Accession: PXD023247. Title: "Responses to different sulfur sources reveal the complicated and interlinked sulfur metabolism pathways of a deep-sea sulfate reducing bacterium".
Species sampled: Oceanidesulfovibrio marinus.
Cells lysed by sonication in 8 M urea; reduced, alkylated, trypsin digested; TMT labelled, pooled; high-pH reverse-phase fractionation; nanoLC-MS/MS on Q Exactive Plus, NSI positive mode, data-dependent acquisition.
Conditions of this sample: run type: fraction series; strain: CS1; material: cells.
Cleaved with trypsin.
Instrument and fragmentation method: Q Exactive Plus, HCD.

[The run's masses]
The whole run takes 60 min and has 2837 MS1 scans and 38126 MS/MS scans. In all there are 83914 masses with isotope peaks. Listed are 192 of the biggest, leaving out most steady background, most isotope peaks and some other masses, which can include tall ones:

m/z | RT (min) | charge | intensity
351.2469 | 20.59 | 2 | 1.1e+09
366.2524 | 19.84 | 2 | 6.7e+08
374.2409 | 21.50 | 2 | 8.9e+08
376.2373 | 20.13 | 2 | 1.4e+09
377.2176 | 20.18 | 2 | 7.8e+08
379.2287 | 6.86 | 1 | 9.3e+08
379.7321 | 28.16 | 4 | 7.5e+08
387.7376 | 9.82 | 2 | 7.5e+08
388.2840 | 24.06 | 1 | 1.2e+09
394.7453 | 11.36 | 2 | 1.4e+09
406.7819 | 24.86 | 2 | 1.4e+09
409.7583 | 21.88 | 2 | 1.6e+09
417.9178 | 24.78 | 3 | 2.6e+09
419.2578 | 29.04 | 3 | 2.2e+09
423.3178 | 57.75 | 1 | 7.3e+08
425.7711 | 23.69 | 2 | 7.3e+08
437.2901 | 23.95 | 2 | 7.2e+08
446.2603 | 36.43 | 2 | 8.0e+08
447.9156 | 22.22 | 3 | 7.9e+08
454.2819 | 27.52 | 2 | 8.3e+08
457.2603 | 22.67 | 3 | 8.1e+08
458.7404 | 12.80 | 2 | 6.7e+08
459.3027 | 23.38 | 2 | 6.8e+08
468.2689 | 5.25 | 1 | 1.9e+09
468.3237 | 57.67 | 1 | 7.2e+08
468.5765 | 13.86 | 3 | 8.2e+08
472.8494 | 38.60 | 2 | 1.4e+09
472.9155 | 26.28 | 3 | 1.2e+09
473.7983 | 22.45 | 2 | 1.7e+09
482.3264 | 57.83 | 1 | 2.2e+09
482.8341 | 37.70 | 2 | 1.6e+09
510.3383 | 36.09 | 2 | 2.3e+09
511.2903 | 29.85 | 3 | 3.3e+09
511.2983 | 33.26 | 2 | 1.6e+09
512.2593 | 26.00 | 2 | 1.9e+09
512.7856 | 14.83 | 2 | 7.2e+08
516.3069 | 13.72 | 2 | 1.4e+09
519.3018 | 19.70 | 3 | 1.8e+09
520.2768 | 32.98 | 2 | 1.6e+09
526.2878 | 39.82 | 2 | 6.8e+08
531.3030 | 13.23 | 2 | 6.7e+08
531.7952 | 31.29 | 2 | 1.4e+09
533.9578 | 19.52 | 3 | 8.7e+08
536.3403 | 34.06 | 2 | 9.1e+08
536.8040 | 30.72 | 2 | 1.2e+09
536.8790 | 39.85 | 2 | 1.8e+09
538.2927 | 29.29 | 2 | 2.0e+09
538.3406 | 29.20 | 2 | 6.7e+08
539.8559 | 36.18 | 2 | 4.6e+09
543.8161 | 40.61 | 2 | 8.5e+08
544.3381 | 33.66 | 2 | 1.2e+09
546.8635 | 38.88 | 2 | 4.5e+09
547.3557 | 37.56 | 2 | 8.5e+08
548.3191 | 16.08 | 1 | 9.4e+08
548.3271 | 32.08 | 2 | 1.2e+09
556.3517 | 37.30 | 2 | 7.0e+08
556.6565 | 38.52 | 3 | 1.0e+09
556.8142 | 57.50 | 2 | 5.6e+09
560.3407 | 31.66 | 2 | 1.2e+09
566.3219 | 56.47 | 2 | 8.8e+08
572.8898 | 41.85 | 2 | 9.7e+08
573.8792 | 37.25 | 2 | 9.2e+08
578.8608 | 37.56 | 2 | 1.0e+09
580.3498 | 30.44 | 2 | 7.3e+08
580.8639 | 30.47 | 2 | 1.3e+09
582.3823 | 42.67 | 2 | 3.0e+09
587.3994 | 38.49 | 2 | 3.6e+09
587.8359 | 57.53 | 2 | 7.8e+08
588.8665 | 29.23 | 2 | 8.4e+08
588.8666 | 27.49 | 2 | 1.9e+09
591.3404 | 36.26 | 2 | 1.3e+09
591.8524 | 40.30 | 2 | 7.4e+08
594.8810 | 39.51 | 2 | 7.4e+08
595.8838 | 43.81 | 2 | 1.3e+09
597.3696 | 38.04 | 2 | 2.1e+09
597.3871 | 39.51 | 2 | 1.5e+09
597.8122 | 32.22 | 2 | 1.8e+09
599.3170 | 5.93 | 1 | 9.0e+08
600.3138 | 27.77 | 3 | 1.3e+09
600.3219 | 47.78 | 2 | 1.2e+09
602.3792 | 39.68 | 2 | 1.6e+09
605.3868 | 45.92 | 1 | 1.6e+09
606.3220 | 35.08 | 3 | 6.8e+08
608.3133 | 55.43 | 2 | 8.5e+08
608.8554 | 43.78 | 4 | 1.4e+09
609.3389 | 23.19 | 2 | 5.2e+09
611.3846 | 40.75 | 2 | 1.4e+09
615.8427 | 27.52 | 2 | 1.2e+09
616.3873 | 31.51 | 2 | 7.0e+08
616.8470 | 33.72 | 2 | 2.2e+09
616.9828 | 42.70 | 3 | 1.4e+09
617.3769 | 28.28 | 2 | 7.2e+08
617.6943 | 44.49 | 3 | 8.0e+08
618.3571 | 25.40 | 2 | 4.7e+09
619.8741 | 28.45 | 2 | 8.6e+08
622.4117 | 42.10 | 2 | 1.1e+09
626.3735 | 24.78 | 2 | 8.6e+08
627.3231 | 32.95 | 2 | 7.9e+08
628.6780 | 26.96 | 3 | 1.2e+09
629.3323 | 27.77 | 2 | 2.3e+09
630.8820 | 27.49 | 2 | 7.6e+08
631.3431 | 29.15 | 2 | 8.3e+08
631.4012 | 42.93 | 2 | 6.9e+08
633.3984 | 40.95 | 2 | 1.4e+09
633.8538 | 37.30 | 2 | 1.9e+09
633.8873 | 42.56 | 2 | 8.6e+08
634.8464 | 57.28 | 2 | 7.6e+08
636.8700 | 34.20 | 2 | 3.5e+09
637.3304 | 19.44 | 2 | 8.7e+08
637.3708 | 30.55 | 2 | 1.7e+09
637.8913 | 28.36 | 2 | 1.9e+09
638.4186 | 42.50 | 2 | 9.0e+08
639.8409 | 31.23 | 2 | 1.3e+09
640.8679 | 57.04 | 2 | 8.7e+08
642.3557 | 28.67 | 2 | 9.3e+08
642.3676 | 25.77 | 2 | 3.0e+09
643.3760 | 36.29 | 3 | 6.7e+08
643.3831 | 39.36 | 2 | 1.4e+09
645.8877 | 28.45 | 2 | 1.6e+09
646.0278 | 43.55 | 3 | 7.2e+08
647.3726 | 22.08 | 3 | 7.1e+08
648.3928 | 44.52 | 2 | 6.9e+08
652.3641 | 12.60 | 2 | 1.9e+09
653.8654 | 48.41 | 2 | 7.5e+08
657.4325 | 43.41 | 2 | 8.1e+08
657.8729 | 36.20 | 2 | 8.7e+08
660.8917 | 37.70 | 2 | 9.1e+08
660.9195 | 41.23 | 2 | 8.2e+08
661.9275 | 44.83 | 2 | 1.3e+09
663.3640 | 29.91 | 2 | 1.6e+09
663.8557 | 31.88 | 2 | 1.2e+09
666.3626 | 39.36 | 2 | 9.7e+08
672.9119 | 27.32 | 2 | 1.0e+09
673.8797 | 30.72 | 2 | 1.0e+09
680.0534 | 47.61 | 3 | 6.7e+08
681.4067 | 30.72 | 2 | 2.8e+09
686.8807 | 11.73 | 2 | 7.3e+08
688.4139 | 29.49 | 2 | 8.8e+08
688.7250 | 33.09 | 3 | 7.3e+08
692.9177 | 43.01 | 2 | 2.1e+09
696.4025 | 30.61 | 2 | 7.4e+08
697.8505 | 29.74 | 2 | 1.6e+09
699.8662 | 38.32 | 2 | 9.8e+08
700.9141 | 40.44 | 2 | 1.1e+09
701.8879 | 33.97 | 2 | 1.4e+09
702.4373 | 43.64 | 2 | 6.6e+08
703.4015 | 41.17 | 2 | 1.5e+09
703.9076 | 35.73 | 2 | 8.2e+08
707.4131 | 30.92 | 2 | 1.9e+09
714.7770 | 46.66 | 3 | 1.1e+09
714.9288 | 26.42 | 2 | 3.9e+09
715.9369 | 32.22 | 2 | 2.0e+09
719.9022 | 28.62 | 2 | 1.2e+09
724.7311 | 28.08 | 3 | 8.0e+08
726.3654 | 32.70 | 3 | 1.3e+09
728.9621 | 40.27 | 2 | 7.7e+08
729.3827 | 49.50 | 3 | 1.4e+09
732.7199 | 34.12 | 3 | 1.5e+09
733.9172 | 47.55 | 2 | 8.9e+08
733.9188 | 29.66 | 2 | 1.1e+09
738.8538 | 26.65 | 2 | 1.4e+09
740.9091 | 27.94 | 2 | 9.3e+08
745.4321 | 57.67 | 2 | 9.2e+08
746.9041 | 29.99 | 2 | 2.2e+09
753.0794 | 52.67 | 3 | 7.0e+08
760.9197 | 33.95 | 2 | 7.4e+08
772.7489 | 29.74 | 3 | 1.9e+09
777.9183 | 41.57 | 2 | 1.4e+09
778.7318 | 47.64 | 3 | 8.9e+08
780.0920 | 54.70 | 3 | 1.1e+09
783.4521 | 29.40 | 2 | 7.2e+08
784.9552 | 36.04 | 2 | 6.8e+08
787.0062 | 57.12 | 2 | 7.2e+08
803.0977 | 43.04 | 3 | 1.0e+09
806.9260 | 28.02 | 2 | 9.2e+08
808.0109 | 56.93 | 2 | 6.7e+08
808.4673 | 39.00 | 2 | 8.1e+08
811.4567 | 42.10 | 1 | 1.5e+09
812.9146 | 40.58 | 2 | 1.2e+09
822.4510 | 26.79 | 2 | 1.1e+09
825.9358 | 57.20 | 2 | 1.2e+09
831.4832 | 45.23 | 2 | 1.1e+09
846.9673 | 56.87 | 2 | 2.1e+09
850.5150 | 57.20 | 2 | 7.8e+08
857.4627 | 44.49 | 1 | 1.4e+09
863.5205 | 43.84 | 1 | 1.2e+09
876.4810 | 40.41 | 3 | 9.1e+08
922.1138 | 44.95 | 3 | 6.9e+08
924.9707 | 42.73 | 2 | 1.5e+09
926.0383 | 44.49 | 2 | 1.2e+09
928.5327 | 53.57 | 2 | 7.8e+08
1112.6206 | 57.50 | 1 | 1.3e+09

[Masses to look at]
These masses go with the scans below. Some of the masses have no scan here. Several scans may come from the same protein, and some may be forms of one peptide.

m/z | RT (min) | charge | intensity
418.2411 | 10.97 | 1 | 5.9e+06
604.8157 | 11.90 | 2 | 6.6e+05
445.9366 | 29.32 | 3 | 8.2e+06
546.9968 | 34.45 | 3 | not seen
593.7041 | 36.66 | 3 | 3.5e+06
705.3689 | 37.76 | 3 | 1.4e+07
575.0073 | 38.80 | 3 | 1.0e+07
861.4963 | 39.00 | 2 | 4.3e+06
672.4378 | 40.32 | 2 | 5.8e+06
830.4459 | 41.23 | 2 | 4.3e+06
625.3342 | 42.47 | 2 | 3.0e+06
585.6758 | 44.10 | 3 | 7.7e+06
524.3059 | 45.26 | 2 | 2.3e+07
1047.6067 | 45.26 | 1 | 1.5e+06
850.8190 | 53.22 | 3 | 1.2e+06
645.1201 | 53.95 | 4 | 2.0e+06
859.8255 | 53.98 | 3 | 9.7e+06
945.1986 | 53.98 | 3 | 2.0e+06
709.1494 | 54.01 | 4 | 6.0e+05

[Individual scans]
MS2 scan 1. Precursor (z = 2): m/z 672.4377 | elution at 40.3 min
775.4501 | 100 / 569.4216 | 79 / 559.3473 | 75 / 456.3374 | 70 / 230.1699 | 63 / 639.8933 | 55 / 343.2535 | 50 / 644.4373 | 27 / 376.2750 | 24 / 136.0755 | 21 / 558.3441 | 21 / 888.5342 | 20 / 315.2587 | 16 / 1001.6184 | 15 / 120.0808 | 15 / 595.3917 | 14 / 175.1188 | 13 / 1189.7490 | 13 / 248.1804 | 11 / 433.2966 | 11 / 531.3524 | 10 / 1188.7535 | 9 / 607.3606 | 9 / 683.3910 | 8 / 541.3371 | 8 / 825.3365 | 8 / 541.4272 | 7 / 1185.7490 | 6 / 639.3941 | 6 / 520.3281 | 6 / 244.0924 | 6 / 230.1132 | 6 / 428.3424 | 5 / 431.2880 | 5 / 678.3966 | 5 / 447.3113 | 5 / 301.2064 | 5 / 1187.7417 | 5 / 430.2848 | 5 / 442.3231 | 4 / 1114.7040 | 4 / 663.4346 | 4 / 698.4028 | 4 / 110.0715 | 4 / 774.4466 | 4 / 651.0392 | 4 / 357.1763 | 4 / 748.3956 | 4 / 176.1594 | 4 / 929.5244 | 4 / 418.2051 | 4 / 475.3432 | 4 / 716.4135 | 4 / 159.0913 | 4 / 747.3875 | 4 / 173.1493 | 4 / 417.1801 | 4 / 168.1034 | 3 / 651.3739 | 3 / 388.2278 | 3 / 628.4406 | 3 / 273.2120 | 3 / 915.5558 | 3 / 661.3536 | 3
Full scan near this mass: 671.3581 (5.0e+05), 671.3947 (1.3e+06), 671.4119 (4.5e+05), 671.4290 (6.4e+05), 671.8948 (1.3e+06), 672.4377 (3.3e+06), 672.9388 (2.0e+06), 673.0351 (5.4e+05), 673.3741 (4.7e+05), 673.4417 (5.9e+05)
Possible sequences:
#1 [TMT6plex]-LLLPASSGK[TMT6plex] - 0.99
Source protein: Efflux RND transporter periplasmic adaptor subunit (DQK91_18555, A0A6P1ZBM2)
Fragment annotation:
- y1, 376.2750
- y2, 433.2966
- y3, 520.3281
- y4, 607.3606
- y5, 678.3966
- y6, 775.4501
- y6++, 388.2278
- y7, 888.5342
- y8, 1001.6184
- b1, 343.2535
- b2, 456.3374
- b3, 569.4216
- a1, 315.2587
- a2, 428.3424
- a3, 541.4272
- precursor-H2O++, 663.4346
- whole tag, 230.1699

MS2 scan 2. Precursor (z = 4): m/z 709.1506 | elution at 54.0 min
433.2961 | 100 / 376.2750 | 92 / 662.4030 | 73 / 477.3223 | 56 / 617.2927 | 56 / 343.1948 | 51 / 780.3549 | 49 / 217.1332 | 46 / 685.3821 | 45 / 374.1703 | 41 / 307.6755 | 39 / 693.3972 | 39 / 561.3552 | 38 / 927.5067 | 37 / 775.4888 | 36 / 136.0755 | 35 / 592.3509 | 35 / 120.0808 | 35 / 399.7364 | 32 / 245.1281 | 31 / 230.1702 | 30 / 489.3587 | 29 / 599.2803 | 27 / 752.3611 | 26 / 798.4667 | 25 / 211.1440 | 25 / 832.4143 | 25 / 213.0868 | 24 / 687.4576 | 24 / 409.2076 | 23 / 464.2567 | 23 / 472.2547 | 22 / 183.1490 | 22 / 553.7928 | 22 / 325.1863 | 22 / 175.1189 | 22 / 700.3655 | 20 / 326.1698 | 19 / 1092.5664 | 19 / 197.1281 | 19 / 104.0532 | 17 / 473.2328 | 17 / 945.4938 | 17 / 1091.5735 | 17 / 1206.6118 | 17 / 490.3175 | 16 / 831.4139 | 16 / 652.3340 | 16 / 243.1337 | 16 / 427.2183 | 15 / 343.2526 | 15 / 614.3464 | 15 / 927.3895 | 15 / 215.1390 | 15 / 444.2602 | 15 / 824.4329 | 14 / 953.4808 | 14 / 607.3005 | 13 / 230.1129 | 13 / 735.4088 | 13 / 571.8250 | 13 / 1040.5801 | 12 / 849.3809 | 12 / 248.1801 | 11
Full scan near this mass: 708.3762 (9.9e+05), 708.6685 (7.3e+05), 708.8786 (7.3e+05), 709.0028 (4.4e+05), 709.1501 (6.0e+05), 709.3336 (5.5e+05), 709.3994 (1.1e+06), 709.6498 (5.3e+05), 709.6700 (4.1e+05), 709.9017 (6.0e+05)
Possible sequences:
#1 [TMT6plex]-AANQALELTNYTPDITIITQGK[TMT6plex] - 0.90
Source protein: NAD(P)/FAD-dependent oxidoreductase (DQK91_07095, A0A6P1ZLX6)
Fragment annotation:
- y1, 376.2750
- y2, 433.2961
- y3, 561.3552
- y4, 662.4030
- y5, 775.4888
- b4, 614.3464
- b5, 685.3821
- b6, 798.4667
- b7, 927.5067
- internal ITQ-H2O, 325.1863
- internal PDI, 326.1698
- internal ITQ, 343.1948
- internal TPDI, 427.2183
- imm Y, 136.0755
- whole tag, 230.1702

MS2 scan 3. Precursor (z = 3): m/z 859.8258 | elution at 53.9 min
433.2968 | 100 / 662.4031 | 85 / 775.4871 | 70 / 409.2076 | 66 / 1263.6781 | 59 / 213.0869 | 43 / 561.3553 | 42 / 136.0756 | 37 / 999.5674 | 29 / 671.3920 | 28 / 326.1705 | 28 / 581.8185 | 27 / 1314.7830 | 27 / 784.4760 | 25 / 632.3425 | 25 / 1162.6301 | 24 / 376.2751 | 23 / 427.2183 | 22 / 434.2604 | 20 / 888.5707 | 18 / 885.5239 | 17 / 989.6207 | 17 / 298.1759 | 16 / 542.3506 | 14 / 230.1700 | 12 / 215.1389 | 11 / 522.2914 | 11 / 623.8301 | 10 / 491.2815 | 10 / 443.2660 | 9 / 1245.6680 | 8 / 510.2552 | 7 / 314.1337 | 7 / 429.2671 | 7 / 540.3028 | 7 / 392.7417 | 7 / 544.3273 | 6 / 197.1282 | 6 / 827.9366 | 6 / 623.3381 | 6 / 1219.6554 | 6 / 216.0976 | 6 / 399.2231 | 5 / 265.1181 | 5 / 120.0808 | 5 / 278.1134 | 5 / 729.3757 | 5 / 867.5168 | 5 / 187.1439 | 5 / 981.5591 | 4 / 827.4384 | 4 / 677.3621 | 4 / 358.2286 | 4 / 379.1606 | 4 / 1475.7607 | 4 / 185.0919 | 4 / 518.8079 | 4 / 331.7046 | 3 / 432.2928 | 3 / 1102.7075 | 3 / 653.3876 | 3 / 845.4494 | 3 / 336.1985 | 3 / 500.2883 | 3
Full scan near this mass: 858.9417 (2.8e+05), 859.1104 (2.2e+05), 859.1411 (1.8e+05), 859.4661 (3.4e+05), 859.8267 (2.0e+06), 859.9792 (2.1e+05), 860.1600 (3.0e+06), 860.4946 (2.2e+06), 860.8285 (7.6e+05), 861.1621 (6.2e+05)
Against scan 2, this peptide measures about 256.12 Da lighter. The two peak together, so the shorter may have broken off the longer in the ion source. Shared peaks include that scan's y1, y2, y3, y4 and y5. Shifted by that mass: scan 2's b4 to 358.2286 (b1 here), b5 to 429.2671 (b2 here), b6 to 542.3506 (b3 here), b7 to 671.3920 (b4 here).
Possible sequences:
#1 [TMT6plex]-QALELTNYTPDITIITQGK[TMT6plex] - 0.99
Source protein: NAD(P)/FAD-dependent oxidoreductase (DQK91_07095, A0A6P1ZLX6)
Fragment annotation:
- y1, 376.2751
- y2, 433.2968
- y3, 561.3553
- y4, 662.4031
- y4++, 331.7046
- y5, 775.4871
- y6, 888.5707
- y7, 989.6207
- y8, 1102.7075
- y10, 1314.7830
- b1, 358.2286
- b2, 429.2671
- b3, 542.3506
- b4, 671.3920
- b5, 784.4760
- b6, 885.5239
- b7, 999.5674
- b8, 1162.6301
- b9, 1263.6781
- b11, 1475.7607
- y3-NH3, 544.3273
- b4-H2O, 653.3876
- b6-H2O, 867.5168
- b7-H2O, 981.5591
- b9-H2O, 1245.6680
- internal PD-CO, 185.0919
- internal LT-CO, 187.1439
- internal LT-H2O, 197.1282
- internal PD, 213.0869
- internal LT, 215.1389
- internal TN, 216.0976
- internal YT, 265.1181
- internal NY, 278.1134
- internal TPD, 314.1337
- internal PDI, 326.1705
- internal TNY, 379.1606
- internal TPDI, 427.2183
- internal PDITI, 540.3028
- imm Y, 136.0756
- whole tag, 230.1700

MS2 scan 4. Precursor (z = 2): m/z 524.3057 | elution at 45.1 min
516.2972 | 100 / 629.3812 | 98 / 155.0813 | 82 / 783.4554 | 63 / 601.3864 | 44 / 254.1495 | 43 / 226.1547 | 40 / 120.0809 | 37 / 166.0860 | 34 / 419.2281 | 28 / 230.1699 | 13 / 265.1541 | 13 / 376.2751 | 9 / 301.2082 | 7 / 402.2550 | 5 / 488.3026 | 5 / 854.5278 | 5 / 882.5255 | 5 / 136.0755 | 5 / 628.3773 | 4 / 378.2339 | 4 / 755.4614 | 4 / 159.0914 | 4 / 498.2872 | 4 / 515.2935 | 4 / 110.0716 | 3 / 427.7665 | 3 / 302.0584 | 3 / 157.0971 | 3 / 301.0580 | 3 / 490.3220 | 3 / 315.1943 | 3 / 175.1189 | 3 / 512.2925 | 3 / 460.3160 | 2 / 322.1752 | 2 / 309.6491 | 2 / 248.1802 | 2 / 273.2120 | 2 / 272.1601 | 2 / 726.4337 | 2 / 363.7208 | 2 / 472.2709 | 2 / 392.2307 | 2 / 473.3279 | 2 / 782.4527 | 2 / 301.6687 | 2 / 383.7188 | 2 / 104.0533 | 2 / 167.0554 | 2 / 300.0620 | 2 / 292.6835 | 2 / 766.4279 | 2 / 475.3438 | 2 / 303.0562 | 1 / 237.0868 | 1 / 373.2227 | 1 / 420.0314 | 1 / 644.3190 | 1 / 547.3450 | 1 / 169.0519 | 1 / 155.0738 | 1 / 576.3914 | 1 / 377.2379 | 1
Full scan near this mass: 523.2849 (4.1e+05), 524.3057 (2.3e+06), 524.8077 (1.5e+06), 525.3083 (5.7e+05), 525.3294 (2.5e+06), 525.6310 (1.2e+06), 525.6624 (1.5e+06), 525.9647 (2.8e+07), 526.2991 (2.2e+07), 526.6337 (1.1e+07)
Possible sequences:
#1 [TMT6plex]-ATNIPGVF - 0.99
Source protein: NAD(P)/FAD-dependent oxidoreductase (DQK91_07095, A0A6P1ZLX6)
Fragment annotation:
- y1, 166.0860
- y2, 265.1541
- y3, 322.1752
- y4, 419.2281
- b1, 301.2082
- b2, 402.2550
- b3, 516.2972
- b4, 629.3812
- b5, 726.4337
- b6, 783.4554
- b7, 882.5255
- b3-H2O, 498.2872
- b6-NH3, 766.4279
- a1, 273.2120
- a3, 488.3026
- a4, 601.3864
- a6, 755.4614
- a7, 854.5278
- internal PG, 155.0813
- internal GV, 157.0971
- internal PGV, 254.1495
- imm F, 120.0809
- whole tag, 230.1699

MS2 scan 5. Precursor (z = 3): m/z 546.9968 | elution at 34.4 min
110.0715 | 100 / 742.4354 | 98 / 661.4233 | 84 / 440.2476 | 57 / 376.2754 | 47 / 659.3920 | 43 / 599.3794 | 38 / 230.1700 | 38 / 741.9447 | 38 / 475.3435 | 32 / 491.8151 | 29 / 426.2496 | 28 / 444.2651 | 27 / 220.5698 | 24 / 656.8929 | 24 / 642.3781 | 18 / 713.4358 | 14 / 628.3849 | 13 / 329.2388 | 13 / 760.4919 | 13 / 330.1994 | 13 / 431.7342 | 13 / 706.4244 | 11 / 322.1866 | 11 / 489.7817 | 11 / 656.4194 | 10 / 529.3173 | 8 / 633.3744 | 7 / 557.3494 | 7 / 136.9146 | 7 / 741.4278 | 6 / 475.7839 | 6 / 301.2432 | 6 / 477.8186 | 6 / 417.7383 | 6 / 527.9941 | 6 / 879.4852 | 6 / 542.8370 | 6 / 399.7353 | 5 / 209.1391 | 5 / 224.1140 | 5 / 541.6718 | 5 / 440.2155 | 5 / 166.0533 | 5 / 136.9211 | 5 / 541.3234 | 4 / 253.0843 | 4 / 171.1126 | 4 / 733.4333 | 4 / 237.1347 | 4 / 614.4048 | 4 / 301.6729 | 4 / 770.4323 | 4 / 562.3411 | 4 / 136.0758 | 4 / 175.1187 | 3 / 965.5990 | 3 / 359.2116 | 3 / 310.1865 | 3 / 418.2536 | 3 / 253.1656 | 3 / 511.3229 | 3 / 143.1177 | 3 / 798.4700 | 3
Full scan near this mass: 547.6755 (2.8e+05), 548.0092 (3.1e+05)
Possible sequences:
#1 [TMT6plex]-ELGVNHVWVK[TMT6plex] - 0.99
Source protein: TrkA family potassium uptake protein (DQK91_08465, A0A6P1ZL08)
Fragment annotation:
- y1, 376.2754
- y2, 475.3435
- y3, 661.4233
- y4, 760.4919
- b1, 359.2116
- b3, 529.3173
- b4, 628.3849
- b5, 742.4354
- b6, 879.4852
- b6++, 440.2476
- b7++, 489.7817
- b6-NH3++, 431.7342
- precursor-NH3+++, 541.3234
- internal LG-CO, 143.1177
- internal LG, 171.1126
- internal HV-CO, 209.1391
- internal HV, 237.1347
- imm H, 110.0715
- whole tag, 230.1700
Probably mixed in: [TMT6plex]-VDIVGIRPGEK[TMT6plex] [z=3] - b2 444.2651, b3 557.3494, y3 562.3411, b4 656.4194, y4 659.3920, b5 713.4358

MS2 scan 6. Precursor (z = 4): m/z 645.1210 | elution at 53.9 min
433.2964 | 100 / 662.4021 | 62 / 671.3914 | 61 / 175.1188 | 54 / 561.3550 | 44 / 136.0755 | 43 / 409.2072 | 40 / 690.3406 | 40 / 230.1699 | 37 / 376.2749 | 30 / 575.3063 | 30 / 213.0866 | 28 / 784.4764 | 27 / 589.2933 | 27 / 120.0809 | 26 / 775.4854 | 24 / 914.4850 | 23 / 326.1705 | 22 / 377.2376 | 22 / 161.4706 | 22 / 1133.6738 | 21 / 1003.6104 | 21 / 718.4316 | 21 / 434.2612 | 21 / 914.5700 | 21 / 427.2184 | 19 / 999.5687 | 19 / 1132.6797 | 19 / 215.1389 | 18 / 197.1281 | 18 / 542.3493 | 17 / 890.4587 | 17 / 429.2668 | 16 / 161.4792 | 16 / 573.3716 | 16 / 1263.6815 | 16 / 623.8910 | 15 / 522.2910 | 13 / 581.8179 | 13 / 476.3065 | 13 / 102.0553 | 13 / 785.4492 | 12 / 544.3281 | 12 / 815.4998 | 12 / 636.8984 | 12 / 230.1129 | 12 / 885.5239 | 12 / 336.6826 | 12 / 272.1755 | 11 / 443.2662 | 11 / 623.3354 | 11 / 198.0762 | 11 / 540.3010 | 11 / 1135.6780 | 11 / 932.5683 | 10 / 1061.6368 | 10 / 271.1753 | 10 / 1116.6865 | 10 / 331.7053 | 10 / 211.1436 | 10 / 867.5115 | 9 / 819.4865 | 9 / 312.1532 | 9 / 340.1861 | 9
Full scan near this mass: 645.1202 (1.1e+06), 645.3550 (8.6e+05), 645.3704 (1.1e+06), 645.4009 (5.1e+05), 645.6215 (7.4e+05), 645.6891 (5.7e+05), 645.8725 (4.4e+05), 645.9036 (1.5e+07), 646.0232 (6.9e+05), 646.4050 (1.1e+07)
Same neutral mass as scan 3, in a different charge state and at about the same time. The peaks in common include scan 3's b7, b9, y1, y2, y3, y4, y4++ and y5.
Possible sequences:
#1 [TMT6plex]-QALELTNYTPDITIITQGK[TMT6plex] - 0.99
Source protein: NAD(P)/FAD-dependent oxidoreductase (DQK91_07095, A0A6P1ZLX6)
Fragment annotation:
- y1, 376.2749
- y2, 433.2964
- y3, 561.3550
- y4, 662.4021
- y4++, 331.7053
- y5, 775.4854
- b2, 429.2668
- b3, 542.3493
- b4, 671.3914
- b5, 784.4764
- b6, 885.5239
- b7, 999.5687
- b9, 1263.6815
- y3-NH3, 544.3281
- b6-H2O, 867.5115
- internal PDI, 326.1705
- internal TPDI, 427.2184
- internal PDITI, 540.3010
- imm E, 102.0553
- imm Y, 136.0755
- whole tag, 230.1699

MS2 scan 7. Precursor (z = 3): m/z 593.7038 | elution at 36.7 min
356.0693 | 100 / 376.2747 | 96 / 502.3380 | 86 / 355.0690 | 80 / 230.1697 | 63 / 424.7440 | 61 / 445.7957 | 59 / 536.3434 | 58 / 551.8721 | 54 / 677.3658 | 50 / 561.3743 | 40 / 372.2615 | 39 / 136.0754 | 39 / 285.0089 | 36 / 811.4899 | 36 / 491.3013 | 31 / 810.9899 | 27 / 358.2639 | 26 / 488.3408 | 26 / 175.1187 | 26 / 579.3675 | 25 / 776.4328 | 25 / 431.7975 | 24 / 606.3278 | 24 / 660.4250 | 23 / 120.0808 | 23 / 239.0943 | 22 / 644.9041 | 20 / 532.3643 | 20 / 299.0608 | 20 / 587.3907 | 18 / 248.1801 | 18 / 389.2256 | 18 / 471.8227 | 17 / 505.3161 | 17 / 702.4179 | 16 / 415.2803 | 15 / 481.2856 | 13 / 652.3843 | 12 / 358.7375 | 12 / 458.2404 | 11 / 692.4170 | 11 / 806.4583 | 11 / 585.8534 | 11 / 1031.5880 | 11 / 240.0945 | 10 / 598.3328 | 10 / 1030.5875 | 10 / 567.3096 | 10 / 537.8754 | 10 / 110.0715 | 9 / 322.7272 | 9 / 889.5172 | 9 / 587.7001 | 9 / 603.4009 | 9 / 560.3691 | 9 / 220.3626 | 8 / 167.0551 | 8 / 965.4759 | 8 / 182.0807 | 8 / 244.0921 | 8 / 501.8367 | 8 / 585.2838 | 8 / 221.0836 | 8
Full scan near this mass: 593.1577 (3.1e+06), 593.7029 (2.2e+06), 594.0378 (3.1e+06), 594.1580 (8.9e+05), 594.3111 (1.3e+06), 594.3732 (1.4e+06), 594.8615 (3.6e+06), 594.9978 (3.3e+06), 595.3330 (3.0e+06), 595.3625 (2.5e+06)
Possible sequences:
#1 [TMT6plex]-K[TMT6plex]GVFLVADDK[TMT6plex] - 0.99
Source protein: NAD(P)/FAD-dependent oxidoreductase (DQK91_07095, A0A6P1ZLX6)
Fragment annotation:
- y1, 376.2747
- y2, 491.3013
- y3, 606.3278
- y4, 677.3658
- y5, 776.4328
- y6, 889.5172
- b2++, 322.7272
- b3++, 372.2615
- b4++, 445.7957
- b5++, 502.3380
- b6++, 551.8721
- b7++, 587.3907
- b8++, 644.9041
- b9++, 702.4179
- y1-H2O, 358.2639
- precursor-H2O+++, 587.7001
- imm F, 120.0808
- whole tag, 230.1697

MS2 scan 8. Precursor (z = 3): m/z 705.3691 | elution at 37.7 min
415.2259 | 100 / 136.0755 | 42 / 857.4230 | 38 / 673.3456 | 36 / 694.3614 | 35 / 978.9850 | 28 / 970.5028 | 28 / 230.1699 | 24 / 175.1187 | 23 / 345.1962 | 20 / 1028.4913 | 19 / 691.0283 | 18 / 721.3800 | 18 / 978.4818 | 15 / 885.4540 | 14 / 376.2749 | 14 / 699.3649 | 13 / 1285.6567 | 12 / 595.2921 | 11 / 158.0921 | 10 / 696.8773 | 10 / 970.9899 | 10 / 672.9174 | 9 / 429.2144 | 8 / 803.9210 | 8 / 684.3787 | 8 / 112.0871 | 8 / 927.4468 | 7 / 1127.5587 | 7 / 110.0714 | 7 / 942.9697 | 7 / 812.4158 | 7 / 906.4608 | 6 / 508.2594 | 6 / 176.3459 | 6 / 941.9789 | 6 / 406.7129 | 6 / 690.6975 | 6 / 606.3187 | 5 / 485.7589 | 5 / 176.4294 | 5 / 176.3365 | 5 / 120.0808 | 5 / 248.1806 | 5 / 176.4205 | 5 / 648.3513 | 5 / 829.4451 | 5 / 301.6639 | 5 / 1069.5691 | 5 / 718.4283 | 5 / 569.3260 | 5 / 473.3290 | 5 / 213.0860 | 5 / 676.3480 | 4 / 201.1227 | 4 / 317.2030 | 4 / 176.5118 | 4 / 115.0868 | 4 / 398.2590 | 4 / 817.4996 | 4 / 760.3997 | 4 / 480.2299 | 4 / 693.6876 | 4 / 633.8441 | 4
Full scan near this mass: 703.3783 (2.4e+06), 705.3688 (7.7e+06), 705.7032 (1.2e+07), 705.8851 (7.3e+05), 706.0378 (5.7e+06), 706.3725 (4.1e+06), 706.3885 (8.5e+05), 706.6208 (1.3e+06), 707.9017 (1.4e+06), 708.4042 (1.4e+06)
Possible sequences:
#1 [TMT6plex]-DYSVYLVTDRPLC[Carbamidomethyl]AGR - 0.99
Source protein: Thiamine-phosphate synthase (thiE, A0ABX6NDD4)
Fragment annotation:
- y1, 175.1187
- y6, 673.3456
- y7, 829.4451
- y7++, 415.2259
- y13++, 760.3997
- y14++, 803.9210
- y15++, 885.4540
- b1, 345.1962
- b2, 508.2594
- b3, 595.2921
- b4, 694.3614
- b5, 857.4230
- b6, 970.5028
- b7, 1069.5691
- b9, 1285.6567
- b10++, 721.3800
- b13++, 906.4608
- b14++, 941.9789
- y1-NH3, 158.0921
- y7-NH3, 812.4158
- y7-NH3++, 406.7129
- y8-NH3, 927.4468
- y9-NH3, 1028.4913
- y10-NH3, 1127.5587
- b4-H2O, 676.3480
- a1, 317.2030
- precursor-H2O+++, 699.3649
- internal VT, 201.1227
- imm R-NH3, 112.0871
- imm Y, 136.0755
- whole tag, 230.1699

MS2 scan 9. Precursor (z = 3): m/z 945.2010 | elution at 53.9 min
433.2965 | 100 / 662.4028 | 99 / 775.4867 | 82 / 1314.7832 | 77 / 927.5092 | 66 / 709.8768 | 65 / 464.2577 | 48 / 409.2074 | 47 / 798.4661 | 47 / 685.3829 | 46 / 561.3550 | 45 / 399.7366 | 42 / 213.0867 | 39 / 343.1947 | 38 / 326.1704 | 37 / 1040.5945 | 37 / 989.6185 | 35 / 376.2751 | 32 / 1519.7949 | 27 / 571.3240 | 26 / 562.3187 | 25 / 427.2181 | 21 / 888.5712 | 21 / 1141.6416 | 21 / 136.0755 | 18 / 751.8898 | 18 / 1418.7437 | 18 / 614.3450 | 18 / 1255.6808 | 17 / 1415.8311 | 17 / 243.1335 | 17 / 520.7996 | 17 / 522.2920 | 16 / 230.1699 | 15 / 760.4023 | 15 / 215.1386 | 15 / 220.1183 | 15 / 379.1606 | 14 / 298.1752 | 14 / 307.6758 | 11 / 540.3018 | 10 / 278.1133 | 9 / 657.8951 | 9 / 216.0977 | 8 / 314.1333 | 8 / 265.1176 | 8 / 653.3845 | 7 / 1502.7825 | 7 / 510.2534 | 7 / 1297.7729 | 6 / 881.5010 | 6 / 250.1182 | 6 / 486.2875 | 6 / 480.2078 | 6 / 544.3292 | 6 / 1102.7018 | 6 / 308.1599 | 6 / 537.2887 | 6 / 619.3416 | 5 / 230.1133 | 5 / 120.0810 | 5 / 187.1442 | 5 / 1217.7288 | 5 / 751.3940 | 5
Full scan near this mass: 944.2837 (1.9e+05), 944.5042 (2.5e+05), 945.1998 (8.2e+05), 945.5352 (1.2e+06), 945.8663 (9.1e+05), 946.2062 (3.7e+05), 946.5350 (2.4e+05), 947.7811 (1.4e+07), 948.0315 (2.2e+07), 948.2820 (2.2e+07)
Same neutral mass as scan 2, at another charge and at about the same time. Recurring here: scan 2's b5, b6, b7, y1, y2, y3, y4 and y5.
Possible sequences:
#1 [TMT6plex]-AANQALELTNYTPDITIITQGK[TMT6plex] - 0.99
Source protein: NAD(P)/FAD-dependent oxidoreductase (DQK91_07095, A0A6P1ZLX6)
Fragment annotation:
- y1, 376.2751
- y2, 433.2965
- y3, 561.3550
- y4, 662.4028
- y5, 775.4867
- y6, 888.5712
- y7, 989.6185
- y8, 1102.7018
- y9, 1217.7288
- y10, 1314.7832
- y10++, 657.8951
- y11, 1415.8311
- b3, 486.2875
- b4, 614.3450
- b5, 685.3829
- b6, 798.4661
- b7, 927.5092
- b8, 1040.5945
- b9, 1141.6416
- b10, 1255.6808
- b11, 1418.7437
- b12, 1519.7949
- y3-NH3, 544.3292
- internal LT-CO, 187.1442
- internal PD, 213.0867
- internal LT, 215.1386
- internal TN, 216.0977
- internal TQ, 230.1133
- internal LE, 243.1335
- internal NY-CO, 250.1182
- internal YT, 265.1176
- internal NY, 278.1133
- internal TPD, 314.1333
- internal PDI, 326.1704
- internal ITQ, 343.1947
- internal TNY, 379.1606
- internal TPDI, 427.2181
- internal TNYT, 480.2078
- internal PDITI, 540.3018
- internal PDITII, 653.3845
- imm Y, 136.0755
- whole tag, 230.1699

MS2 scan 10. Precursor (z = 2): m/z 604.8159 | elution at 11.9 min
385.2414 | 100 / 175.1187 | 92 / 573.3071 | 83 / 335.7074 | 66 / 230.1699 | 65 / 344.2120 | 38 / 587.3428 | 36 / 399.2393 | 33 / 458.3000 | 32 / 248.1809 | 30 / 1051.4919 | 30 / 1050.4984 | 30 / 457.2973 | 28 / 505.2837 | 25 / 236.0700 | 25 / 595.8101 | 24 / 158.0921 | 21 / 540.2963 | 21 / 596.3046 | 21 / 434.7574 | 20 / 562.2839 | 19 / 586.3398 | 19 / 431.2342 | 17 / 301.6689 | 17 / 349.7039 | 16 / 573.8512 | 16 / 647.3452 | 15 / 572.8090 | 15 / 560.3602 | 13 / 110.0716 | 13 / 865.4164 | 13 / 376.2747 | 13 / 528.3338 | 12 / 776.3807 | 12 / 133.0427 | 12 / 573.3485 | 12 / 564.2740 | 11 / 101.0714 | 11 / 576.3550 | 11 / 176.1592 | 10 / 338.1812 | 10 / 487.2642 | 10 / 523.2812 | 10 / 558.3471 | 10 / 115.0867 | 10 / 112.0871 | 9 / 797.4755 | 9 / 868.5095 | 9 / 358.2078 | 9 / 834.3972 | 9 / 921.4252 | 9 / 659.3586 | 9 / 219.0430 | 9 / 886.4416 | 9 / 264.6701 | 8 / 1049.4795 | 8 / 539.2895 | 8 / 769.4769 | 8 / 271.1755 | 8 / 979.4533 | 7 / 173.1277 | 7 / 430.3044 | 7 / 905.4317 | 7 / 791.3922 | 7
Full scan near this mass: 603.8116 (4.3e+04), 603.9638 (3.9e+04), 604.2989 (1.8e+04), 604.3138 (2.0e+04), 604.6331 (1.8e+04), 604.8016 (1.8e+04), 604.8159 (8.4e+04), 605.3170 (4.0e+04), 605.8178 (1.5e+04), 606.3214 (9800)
Possible sequences:
#1 [TMT6plex]-NW[Dioxidation]SGQSLR - 0.90
Source protein: TrkA family potassium uptake protein (DQK91_08465, A0A6P1ZL08)
Fragment annotation:
- y1, 175.1187
- y6, 647.3452
- y7, 865.4164
- b1, 344.2120
- b2, 562.2839
- b5, 834.3972
- b6, 921.4252
- y1-NH3, 158.0921
- y2-NH3, 271.1755
- y3-NH3, 358.2078
- precursor-H2O++, 595.8101
- precursor-NH3++, 596.3046
- imm Q, 101.0714
- imm R-NH3, 112.0871
- whole tag, 230.1699

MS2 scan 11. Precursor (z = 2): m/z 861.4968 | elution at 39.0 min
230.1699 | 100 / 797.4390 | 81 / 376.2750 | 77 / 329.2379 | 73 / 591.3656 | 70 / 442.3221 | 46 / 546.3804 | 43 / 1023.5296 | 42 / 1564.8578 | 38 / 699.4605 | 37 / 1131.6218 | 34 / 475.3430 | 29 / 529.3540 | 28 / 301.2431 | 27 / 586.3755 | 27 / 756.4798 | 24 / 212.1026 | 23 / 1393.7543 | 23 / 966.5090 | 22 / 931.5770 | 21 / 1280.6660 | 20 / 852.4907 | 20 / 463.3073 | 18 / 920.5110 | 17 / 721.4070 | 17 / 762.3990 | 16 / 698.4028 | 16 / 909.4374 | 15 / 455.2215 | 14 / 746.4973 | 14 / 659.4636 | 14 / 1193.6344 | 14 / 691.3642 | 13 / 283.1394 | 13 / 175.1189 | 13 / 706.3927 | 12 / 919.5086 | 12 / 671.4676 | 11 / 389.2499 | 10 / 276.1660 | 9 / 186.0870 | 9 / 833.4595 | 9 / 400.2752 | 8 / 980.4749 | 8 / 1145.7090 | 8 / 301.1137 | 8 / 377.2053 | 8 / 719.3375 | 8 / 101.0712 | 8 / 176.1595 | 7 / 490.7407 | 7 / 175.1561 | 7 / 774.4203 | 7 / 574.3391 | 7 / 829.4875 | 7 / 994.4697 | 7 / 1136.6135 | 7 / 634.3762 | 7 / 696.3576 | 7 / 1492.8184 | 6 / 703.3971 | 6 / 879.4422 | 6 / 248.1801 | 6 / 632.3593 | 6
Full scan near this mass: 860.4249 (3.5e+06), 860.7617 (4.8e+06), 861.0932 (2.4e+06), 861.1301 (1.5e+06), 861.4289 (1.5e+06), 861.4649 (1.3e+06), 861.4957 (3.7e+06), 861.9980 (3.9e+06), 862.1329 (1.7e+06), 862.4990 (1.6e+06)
Possible sequences:
#1 [TMT6plex]-VLSGLGPYDQSK[TMT6plex] - 0.99
Source protein: Negative regulator of flagellin synthesis (flgM, A0ABX6NJ50)
Fragment annotation:
- y1, 376.2750
- y2, 463.3073
- y3, 591.3656
- y4, 706.3927
- y6, 966.5090
- y7, 1023.5296
- y8, 1136.6135
- y9, 1193.6344
- y10, 1280.6660
- y11, 1393.7543
- b1, 329.2379
- b2, 442.3221
- b3, 529.3540
- b4, 586.3755
- b5, 699.4605
- b6, 756.4798
- b9, 1131.6218
- y3-NH3, 574.3391
- a1, 301.2431
- a5, 671.4676
- precursor-H2O++, 852.4907
- imm Q, 101.0712
- whole tag, 230.1699

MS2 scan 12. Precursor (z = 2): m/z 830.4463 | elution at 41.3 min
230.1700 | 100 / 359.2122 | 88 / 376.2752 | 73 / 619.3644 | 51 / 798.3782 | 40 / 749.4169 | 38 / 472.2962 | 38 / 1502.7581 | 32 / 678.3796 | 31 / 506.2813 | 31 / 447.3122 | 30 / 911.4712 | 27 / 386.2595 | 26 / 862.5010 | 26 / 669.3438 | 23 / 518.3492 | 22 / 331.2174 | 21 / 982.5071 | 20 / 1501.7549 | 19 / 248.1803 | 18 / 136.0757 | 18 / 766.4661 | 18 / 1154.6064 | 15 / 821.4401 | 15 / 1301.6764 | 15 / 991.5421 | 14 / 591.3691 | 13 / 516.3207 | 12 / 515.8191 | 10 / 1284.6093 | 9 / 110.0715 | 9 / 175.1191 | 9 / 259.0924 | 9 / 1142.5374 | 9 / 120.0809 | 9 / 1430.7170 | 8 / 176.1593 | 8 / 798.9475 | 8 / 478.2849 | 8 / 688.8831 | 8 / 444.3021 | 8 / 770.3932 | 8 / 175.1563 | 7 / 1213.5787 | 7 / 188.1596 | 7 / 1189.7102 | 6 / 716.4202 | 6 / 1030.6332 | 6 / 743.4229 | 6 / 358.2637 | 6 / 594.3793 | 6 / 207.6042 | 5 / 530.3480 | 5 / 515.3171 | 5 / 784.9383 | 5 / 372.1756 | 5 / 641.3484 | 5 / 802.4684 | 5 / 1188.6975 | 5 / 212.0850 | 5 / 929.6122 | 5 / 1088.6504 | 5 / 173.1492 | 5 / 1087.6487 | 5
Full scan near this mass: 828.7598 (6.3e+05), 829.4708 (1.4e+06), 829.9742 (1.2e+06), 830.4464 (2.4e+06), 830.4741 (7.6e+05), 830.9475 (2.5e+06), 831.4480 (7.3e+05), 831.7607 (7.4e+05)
Possible sequences:
#1 [TMT6plex]-EFYELAC[Carbamidomethyl]AAK[TMT6plex] - 0.99
Source protein: Thiamine-phosphate synthase (thiE, A0ABX6NDD4)
Fragment annotation:
- y1, 376.2752
- y2, 447.3122
- y3, 518.3492
- y4, 678.3796
- y5, 749.4169
- y6, 862.5010
- y7, 991.5421
- y8, 1154.6064
- y9, 1301.6764
- b1, 359.2122
- b2, 506.2813
- b3, 669.3438
- b4, 798.3782
- b5, 911.4712
- b6, 982.5071
- b7, 1142.5374
- b8, 1213.5787
- b9, 1284.6093
- y1-H2O, 358.2637
- a1, 331.2174
- a2, 478.2849
- a3, 641.3484
- a4, 770.3932
- precursor-H2O++, 821.4401
- imm F, 120.0809
- imm Y, 136.0757
- whole tag, 230.1700

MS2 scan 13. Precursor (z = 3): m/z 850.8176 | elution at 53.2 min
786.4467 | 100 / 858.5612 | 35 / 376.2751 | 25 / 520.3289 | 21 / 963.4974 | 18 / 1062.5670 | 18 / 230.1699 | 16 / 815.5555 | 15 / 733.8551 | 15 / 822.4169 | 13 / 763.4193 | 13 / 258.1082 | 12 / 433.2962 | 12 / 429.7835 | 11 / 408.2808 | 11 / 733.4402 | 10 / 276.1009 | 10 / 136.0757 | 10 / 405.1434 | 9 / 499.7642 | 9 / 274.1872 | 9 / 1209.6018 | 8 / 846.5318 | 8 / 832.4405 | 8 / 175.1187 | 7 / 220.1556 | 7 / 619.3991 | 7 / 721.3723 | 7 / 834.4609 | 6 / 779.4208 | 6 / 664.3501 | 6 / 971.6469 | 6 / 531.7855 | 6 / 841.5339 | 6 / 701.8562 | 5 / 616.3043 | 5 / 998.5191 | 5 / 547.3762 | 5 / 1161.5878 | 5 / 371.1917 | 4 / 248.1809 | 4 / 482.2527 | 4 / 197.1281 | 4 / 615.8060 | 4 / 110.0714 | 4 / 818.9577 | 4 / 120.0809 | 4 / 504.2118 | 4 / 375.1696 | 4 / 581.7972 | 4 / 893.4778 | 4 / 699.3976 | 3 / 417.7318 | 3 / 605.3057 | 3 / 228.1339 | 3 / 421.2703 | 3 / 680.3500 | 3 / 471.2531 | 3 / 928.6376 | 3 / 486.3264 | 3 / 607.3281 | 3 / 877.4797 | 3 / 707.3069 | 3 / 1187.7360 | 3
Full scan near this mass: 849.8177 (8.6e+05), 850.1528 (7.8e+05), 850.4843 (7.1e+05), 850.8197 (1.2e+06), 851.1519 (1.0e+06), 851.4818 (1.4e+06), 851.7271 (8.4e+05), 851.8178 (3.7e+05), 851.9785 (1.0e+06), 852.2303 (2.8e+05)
Possible sequences:
#1 [TMT6plex]-VNANANQGYSLGGLILNVSGK[TMT6plex] picked at isotope +3 - 0.90
Source protein: Ribonucleoside triphosphate reductase (E8L03_12815, A0ABX6NGK4)
Fragment annotation:
- y1, 376.2751
- y2, 433.2962
- y3, 520.3289
- y4, 619.3991
- y5, 733.4402
- y6, 846.5318
- b5, 699.3976
- b8, 998.5191
- b9, 1161.5878
- a3, 486.3264
- imm Y, 136.0757
- whole tag, 230.1699

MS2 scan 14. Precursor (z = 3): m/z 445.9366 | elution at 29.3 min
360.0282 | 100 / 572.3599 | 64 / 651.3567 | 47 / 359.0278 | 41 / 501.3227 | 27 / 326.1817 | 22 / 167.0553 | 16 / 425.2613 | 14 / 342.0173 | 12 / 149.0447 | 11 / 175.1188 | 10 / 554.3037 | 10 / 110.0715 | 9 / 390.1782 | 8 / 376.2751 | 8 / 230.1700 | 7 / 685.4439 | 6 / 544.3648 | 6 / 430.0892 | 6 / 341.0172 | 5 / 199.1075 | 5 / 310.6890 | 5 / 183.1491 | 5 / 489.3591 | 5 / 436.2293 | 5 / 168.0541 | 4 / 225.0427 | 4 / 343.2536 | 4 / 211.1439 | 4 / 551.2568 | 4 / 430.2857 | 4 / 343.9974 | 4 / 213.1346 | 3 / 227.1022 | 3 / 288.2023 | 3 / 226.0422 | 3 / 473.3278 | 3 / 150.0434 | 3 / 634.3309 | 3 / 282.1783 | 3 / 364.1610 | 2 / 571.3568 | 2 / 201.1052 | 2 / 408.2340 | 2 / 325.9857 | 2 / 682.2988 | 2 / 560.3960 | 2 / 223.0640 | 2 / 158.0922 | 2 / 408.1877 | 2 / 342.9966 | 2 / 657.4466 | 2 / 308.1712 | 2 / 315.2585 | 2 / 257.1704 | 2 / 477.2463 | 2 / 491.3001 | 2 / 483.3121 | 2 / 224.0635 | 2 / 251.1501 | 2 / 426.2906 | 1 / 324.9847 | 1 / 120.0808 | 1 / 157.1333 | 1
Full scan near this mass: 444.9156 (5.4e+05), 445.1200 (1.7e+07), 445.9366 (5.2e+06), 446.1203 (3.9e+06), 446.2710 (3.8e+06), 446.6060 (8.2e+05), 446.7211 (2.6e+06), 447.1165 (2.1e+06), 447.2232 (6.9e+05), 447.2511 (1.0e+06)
Possible sequences:
#1 [TMT6plex]-ISAAIPEHLR - 0.99
Source protein: Probable molybdenum cofactor guanylyltransferase (mobA, A0ABX6NNM8)
Fragment annotation:
- y1, 175.1188
- y2, 288.2023
- y3, 425.2613
- y3++, 213.1346
- y4, 554.3037
- y5, 651.3567
- y5++, 326.1817
- b1, 343.2536
- b2, 430.2857
- b3, 501.3227
- b4, 572.3599
- b5, 685.4439
- y1-NH3, 158.0922
- y3-NH3, 408.2340
- y5-NH3, 634.3309
- b3-H2O, 483.3121
- a1, 315.2585
- a3, 473.3278
- a4, 544.3648
- a5, 657.4466
- internal IP-CO, 183.1491
- internal PE-CO, 199.1075
- internal IP, 211.1439
- internal PE, 227.1022
- internal HL, 251.1501
- internal AIP, 282.1783
- internal PEH, 364.1610
- internal IPEH, 477.2463
- imm H, 110.0715
- whole tag, 230.1700

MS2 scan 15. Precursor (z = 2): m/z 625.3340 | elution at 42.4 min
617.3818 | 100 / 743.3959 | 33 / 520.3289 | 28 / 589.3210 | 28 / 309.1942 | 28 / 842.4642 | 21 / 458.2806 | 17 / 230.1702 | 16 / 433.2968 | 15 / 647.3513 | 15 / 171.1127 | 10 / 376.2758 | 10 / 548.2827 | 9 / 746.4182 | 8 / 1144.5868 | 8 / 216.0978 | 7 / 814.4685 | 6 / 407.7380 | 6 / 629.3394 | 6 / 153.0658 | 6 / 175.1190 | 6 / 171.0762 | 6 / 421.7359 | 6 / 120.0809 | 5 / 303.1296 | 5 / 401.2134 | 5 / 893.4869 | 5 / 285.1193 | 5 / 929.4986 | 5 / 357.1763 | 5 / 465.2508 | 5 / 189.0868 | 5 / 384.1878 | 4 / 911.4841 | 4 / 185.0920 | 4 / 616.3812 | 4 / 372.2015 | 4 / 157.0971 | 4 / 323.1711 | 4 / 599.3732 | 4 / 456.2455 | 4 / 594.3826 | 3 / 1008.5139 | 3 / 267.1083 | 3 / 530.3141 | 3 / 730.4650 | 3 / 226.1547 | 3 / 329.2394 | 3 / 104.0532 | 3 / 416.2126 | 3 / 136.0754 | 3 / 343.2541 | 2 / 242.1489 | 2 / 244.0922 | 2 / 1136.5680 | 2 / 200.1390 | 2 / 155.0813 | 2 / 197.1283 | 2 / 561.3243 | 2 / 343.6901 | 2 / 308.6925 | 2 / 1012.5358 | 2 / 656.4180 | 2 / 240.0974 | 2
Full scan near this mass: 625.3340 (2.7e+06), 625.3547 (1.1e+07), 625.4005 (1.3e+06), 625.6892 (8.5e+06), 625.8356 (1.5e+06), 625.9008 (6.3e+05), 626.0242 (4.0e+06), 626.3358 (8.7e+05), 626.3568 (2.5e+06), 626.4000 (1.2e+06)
Possible sequences:
#1 LGADFVVFPER - 0.99
Source protein: TrkA family potassium uptake protein (DQK91_08465, A0A6P1ZL08)
Fragment annotation:
- y1, 175.1190
- y3, 401.2134
- y4, 548.2827
- y5, 647.3513
- y6, 746.4182
- y7, 893.4869
- y8, 1008.5139
- y10, 1136.5680
- b2, 171.1127
- b3, 242.1489
- b4, 357.1763
- y3-NH3, 384.1878
- y5-H2O, 629.3394
- imm F, 120.0809

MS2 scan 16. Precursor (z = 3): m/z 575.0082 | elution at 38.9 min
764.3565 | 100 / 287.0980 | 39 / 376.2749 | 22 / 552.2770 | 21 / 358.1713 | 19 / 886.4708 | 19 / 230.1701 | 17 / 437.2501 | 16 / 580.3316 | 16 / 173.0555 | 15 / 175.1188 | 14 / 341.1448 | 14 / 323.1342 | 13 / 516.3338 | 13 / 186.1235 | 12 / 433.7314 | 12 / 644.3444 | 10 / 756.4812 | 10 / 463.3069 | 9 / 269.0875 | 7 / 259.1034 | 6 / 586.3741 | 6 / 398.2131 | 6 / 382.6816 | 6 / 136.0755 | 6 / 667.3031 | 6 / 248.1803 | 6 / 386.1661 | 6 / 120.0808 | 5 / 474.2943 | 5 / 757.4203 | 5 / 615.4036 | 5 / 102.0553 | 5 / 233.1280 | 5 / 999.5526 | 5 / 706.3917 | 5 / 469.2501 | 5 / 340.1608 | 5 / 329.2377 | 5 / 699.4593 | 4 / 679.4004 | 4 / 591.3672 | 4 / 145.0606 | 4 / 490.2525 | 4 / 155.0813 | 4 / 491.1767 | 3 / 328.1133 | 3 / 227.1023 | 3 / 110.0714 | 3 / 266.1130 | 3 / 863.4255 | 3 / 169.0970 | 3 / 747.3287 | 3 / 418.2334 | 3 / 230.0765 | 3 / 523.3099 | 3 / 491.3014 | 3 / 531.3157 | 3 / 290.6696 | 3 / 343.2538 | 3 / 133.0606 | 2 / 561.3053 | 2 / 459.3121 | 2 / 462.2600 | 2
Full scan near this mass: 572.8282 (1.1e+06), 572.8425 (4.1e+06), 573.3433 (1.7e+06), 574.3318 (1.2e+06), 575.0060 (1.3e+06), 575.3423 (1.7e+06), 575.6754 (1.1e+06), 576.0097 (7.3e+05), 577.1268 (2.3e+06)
Possible sequences:
#1 [TMT6plex]-VLSGLGPYDQSK[TMT6plex] picked at isotope +1 - 0.90
Source protein: Negative regulator of flagellin synthesis (flgM, A0ABX6NJ50)
Fragment annotation:
- y1, 376.2749
- y2, 463.3069
- y3, 591.3672
- y4, 706.3917
- b1, 329.2377
- b4, 586.3741
- b5, 699.4593
- b6, 756.4812
- imm Y, 136.0755
- whole tag, 230.1701

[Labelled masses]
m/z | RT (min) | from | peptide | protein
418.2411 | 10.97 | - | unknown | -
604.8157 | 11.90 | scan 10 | [TMT6plex]-NW[Dioxidation]SGQSLR | TrkA family potassium uptake protein (A0A6P1ZL08)
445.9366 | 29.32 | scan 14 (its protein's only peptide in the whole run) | [TMT6plex]-ISAAIPEHLR | mobA (rests on one peptide)
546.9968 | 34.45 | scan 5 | [TMT6plex]-ELGVNHVWVK[TMT6plex] | TrkA family potassium uptake protein (A0A6P1ZL08)
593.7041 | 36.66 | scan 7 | [TMT6plex]-K[TMT6plex]GVFLVADDK[TMT6plex] | NAD(P)/FAD-dependent oxidoreductase (A0A6P1ZLX6)
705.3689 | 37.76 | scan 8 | [TMT6plex]-DYSVYLVTDRPLC[Carbamidomethyl]AGR | thiE
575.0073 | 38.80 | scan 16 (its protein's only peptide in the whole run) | [TMT6plex]-VLSGLGPYDQSK[TMT6plex] picked at isotope +1 | flgM (rests on one peptide)
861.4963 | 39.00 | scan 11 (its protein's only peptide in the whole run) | [TMT6plex]-VLSGLGPYDQSK[TMT6plex] | flgM (rests on one peptide)
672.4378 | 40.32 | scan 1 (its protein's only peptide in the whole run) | [TMT6plex]-LLLPASSGK[TMT6plex] | Efflux RND transporter periplasmic adaptor subunit (A0A6P1ZBM2) (rests on one peptide)
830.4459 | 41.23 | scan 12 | [TMT6plex]-EFYELAC[Carbamidomethyl]AAK[TMT6plex] | thiE
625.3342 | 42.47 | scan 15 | LGADFVVFPER | TrkA family potassium uptake protein (A0A6P1ZL08)
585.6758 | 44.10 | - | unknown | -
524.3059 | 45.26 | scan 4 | [TMT6plex]-ATNIPGVF | NAD(P)/FAD-dependent oxidoreductase (A0A6P1ZLX6)
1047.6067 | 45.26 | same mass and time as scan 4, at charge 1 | [TMT6plex]-ATNIPGVF | NAD(P)/FAD-dependent oxidoreductase (A0A6P1ZLX6)
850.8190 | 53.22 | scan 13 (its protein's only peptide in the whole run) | [TMT6plex]-VNANANQGYSLGGLILNVSGK[TMT6plex] picked at isotope +3 | Ribonucleoside triphosphate reductase (A0ABX6NGK4) (rests on one peptide)
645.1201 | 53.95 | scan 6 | [TMT6plex]-QALELTNYTPDITIITQGK[TMT6plex] | NAD(P)/FAD-dependent oxidoreductase (A0A6P1ZLX6)
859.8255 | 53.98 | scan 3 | [TMT6plex]-QALELTNYTPDITIITQGK[TMT6plex] | NAD(P)/FAD-dependent oxidoreductase (A0A6P1ZLX6)
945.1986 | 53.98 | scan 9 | [TMT6plex]-AANQALELTNYTPDITIITQGK[TMT6plex] | NAD(P)/FAD-dependent oxidoreductase (A0A6P1ZLX6)
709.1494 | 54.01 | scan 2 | [TMT6plex]-AANQALELTNYTPDITIITQGK[TMT6plex] | NAD(P)/FAD-dependent oxidoreductase (A0A6P1ZLX6)

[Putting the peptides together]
- Scans 2, 3, 4, 6, 7 and 9: 4 peptides of NAD(P)/FAD-dependent oxidoreductase (DQK91_07095, A0A6P1ZLX6). These scans cover residues 153-174, 244-253 and 255-262 of its 302 residues.
- Scans 5, 10 and 15: 3 peptides of TrkA family potassium uptake protein (DQK91_08465, A0A6P1ZL08). These scans cover residues 92-101, 114-124 and 158-165 of its 218 residues.
- Scans 8 and 12: 2 peptides of Thiamine-phosphate synthase (thiE, A0ABX6NDD4). These scans cover residues 6-21 and 49-58 of its 223 residues.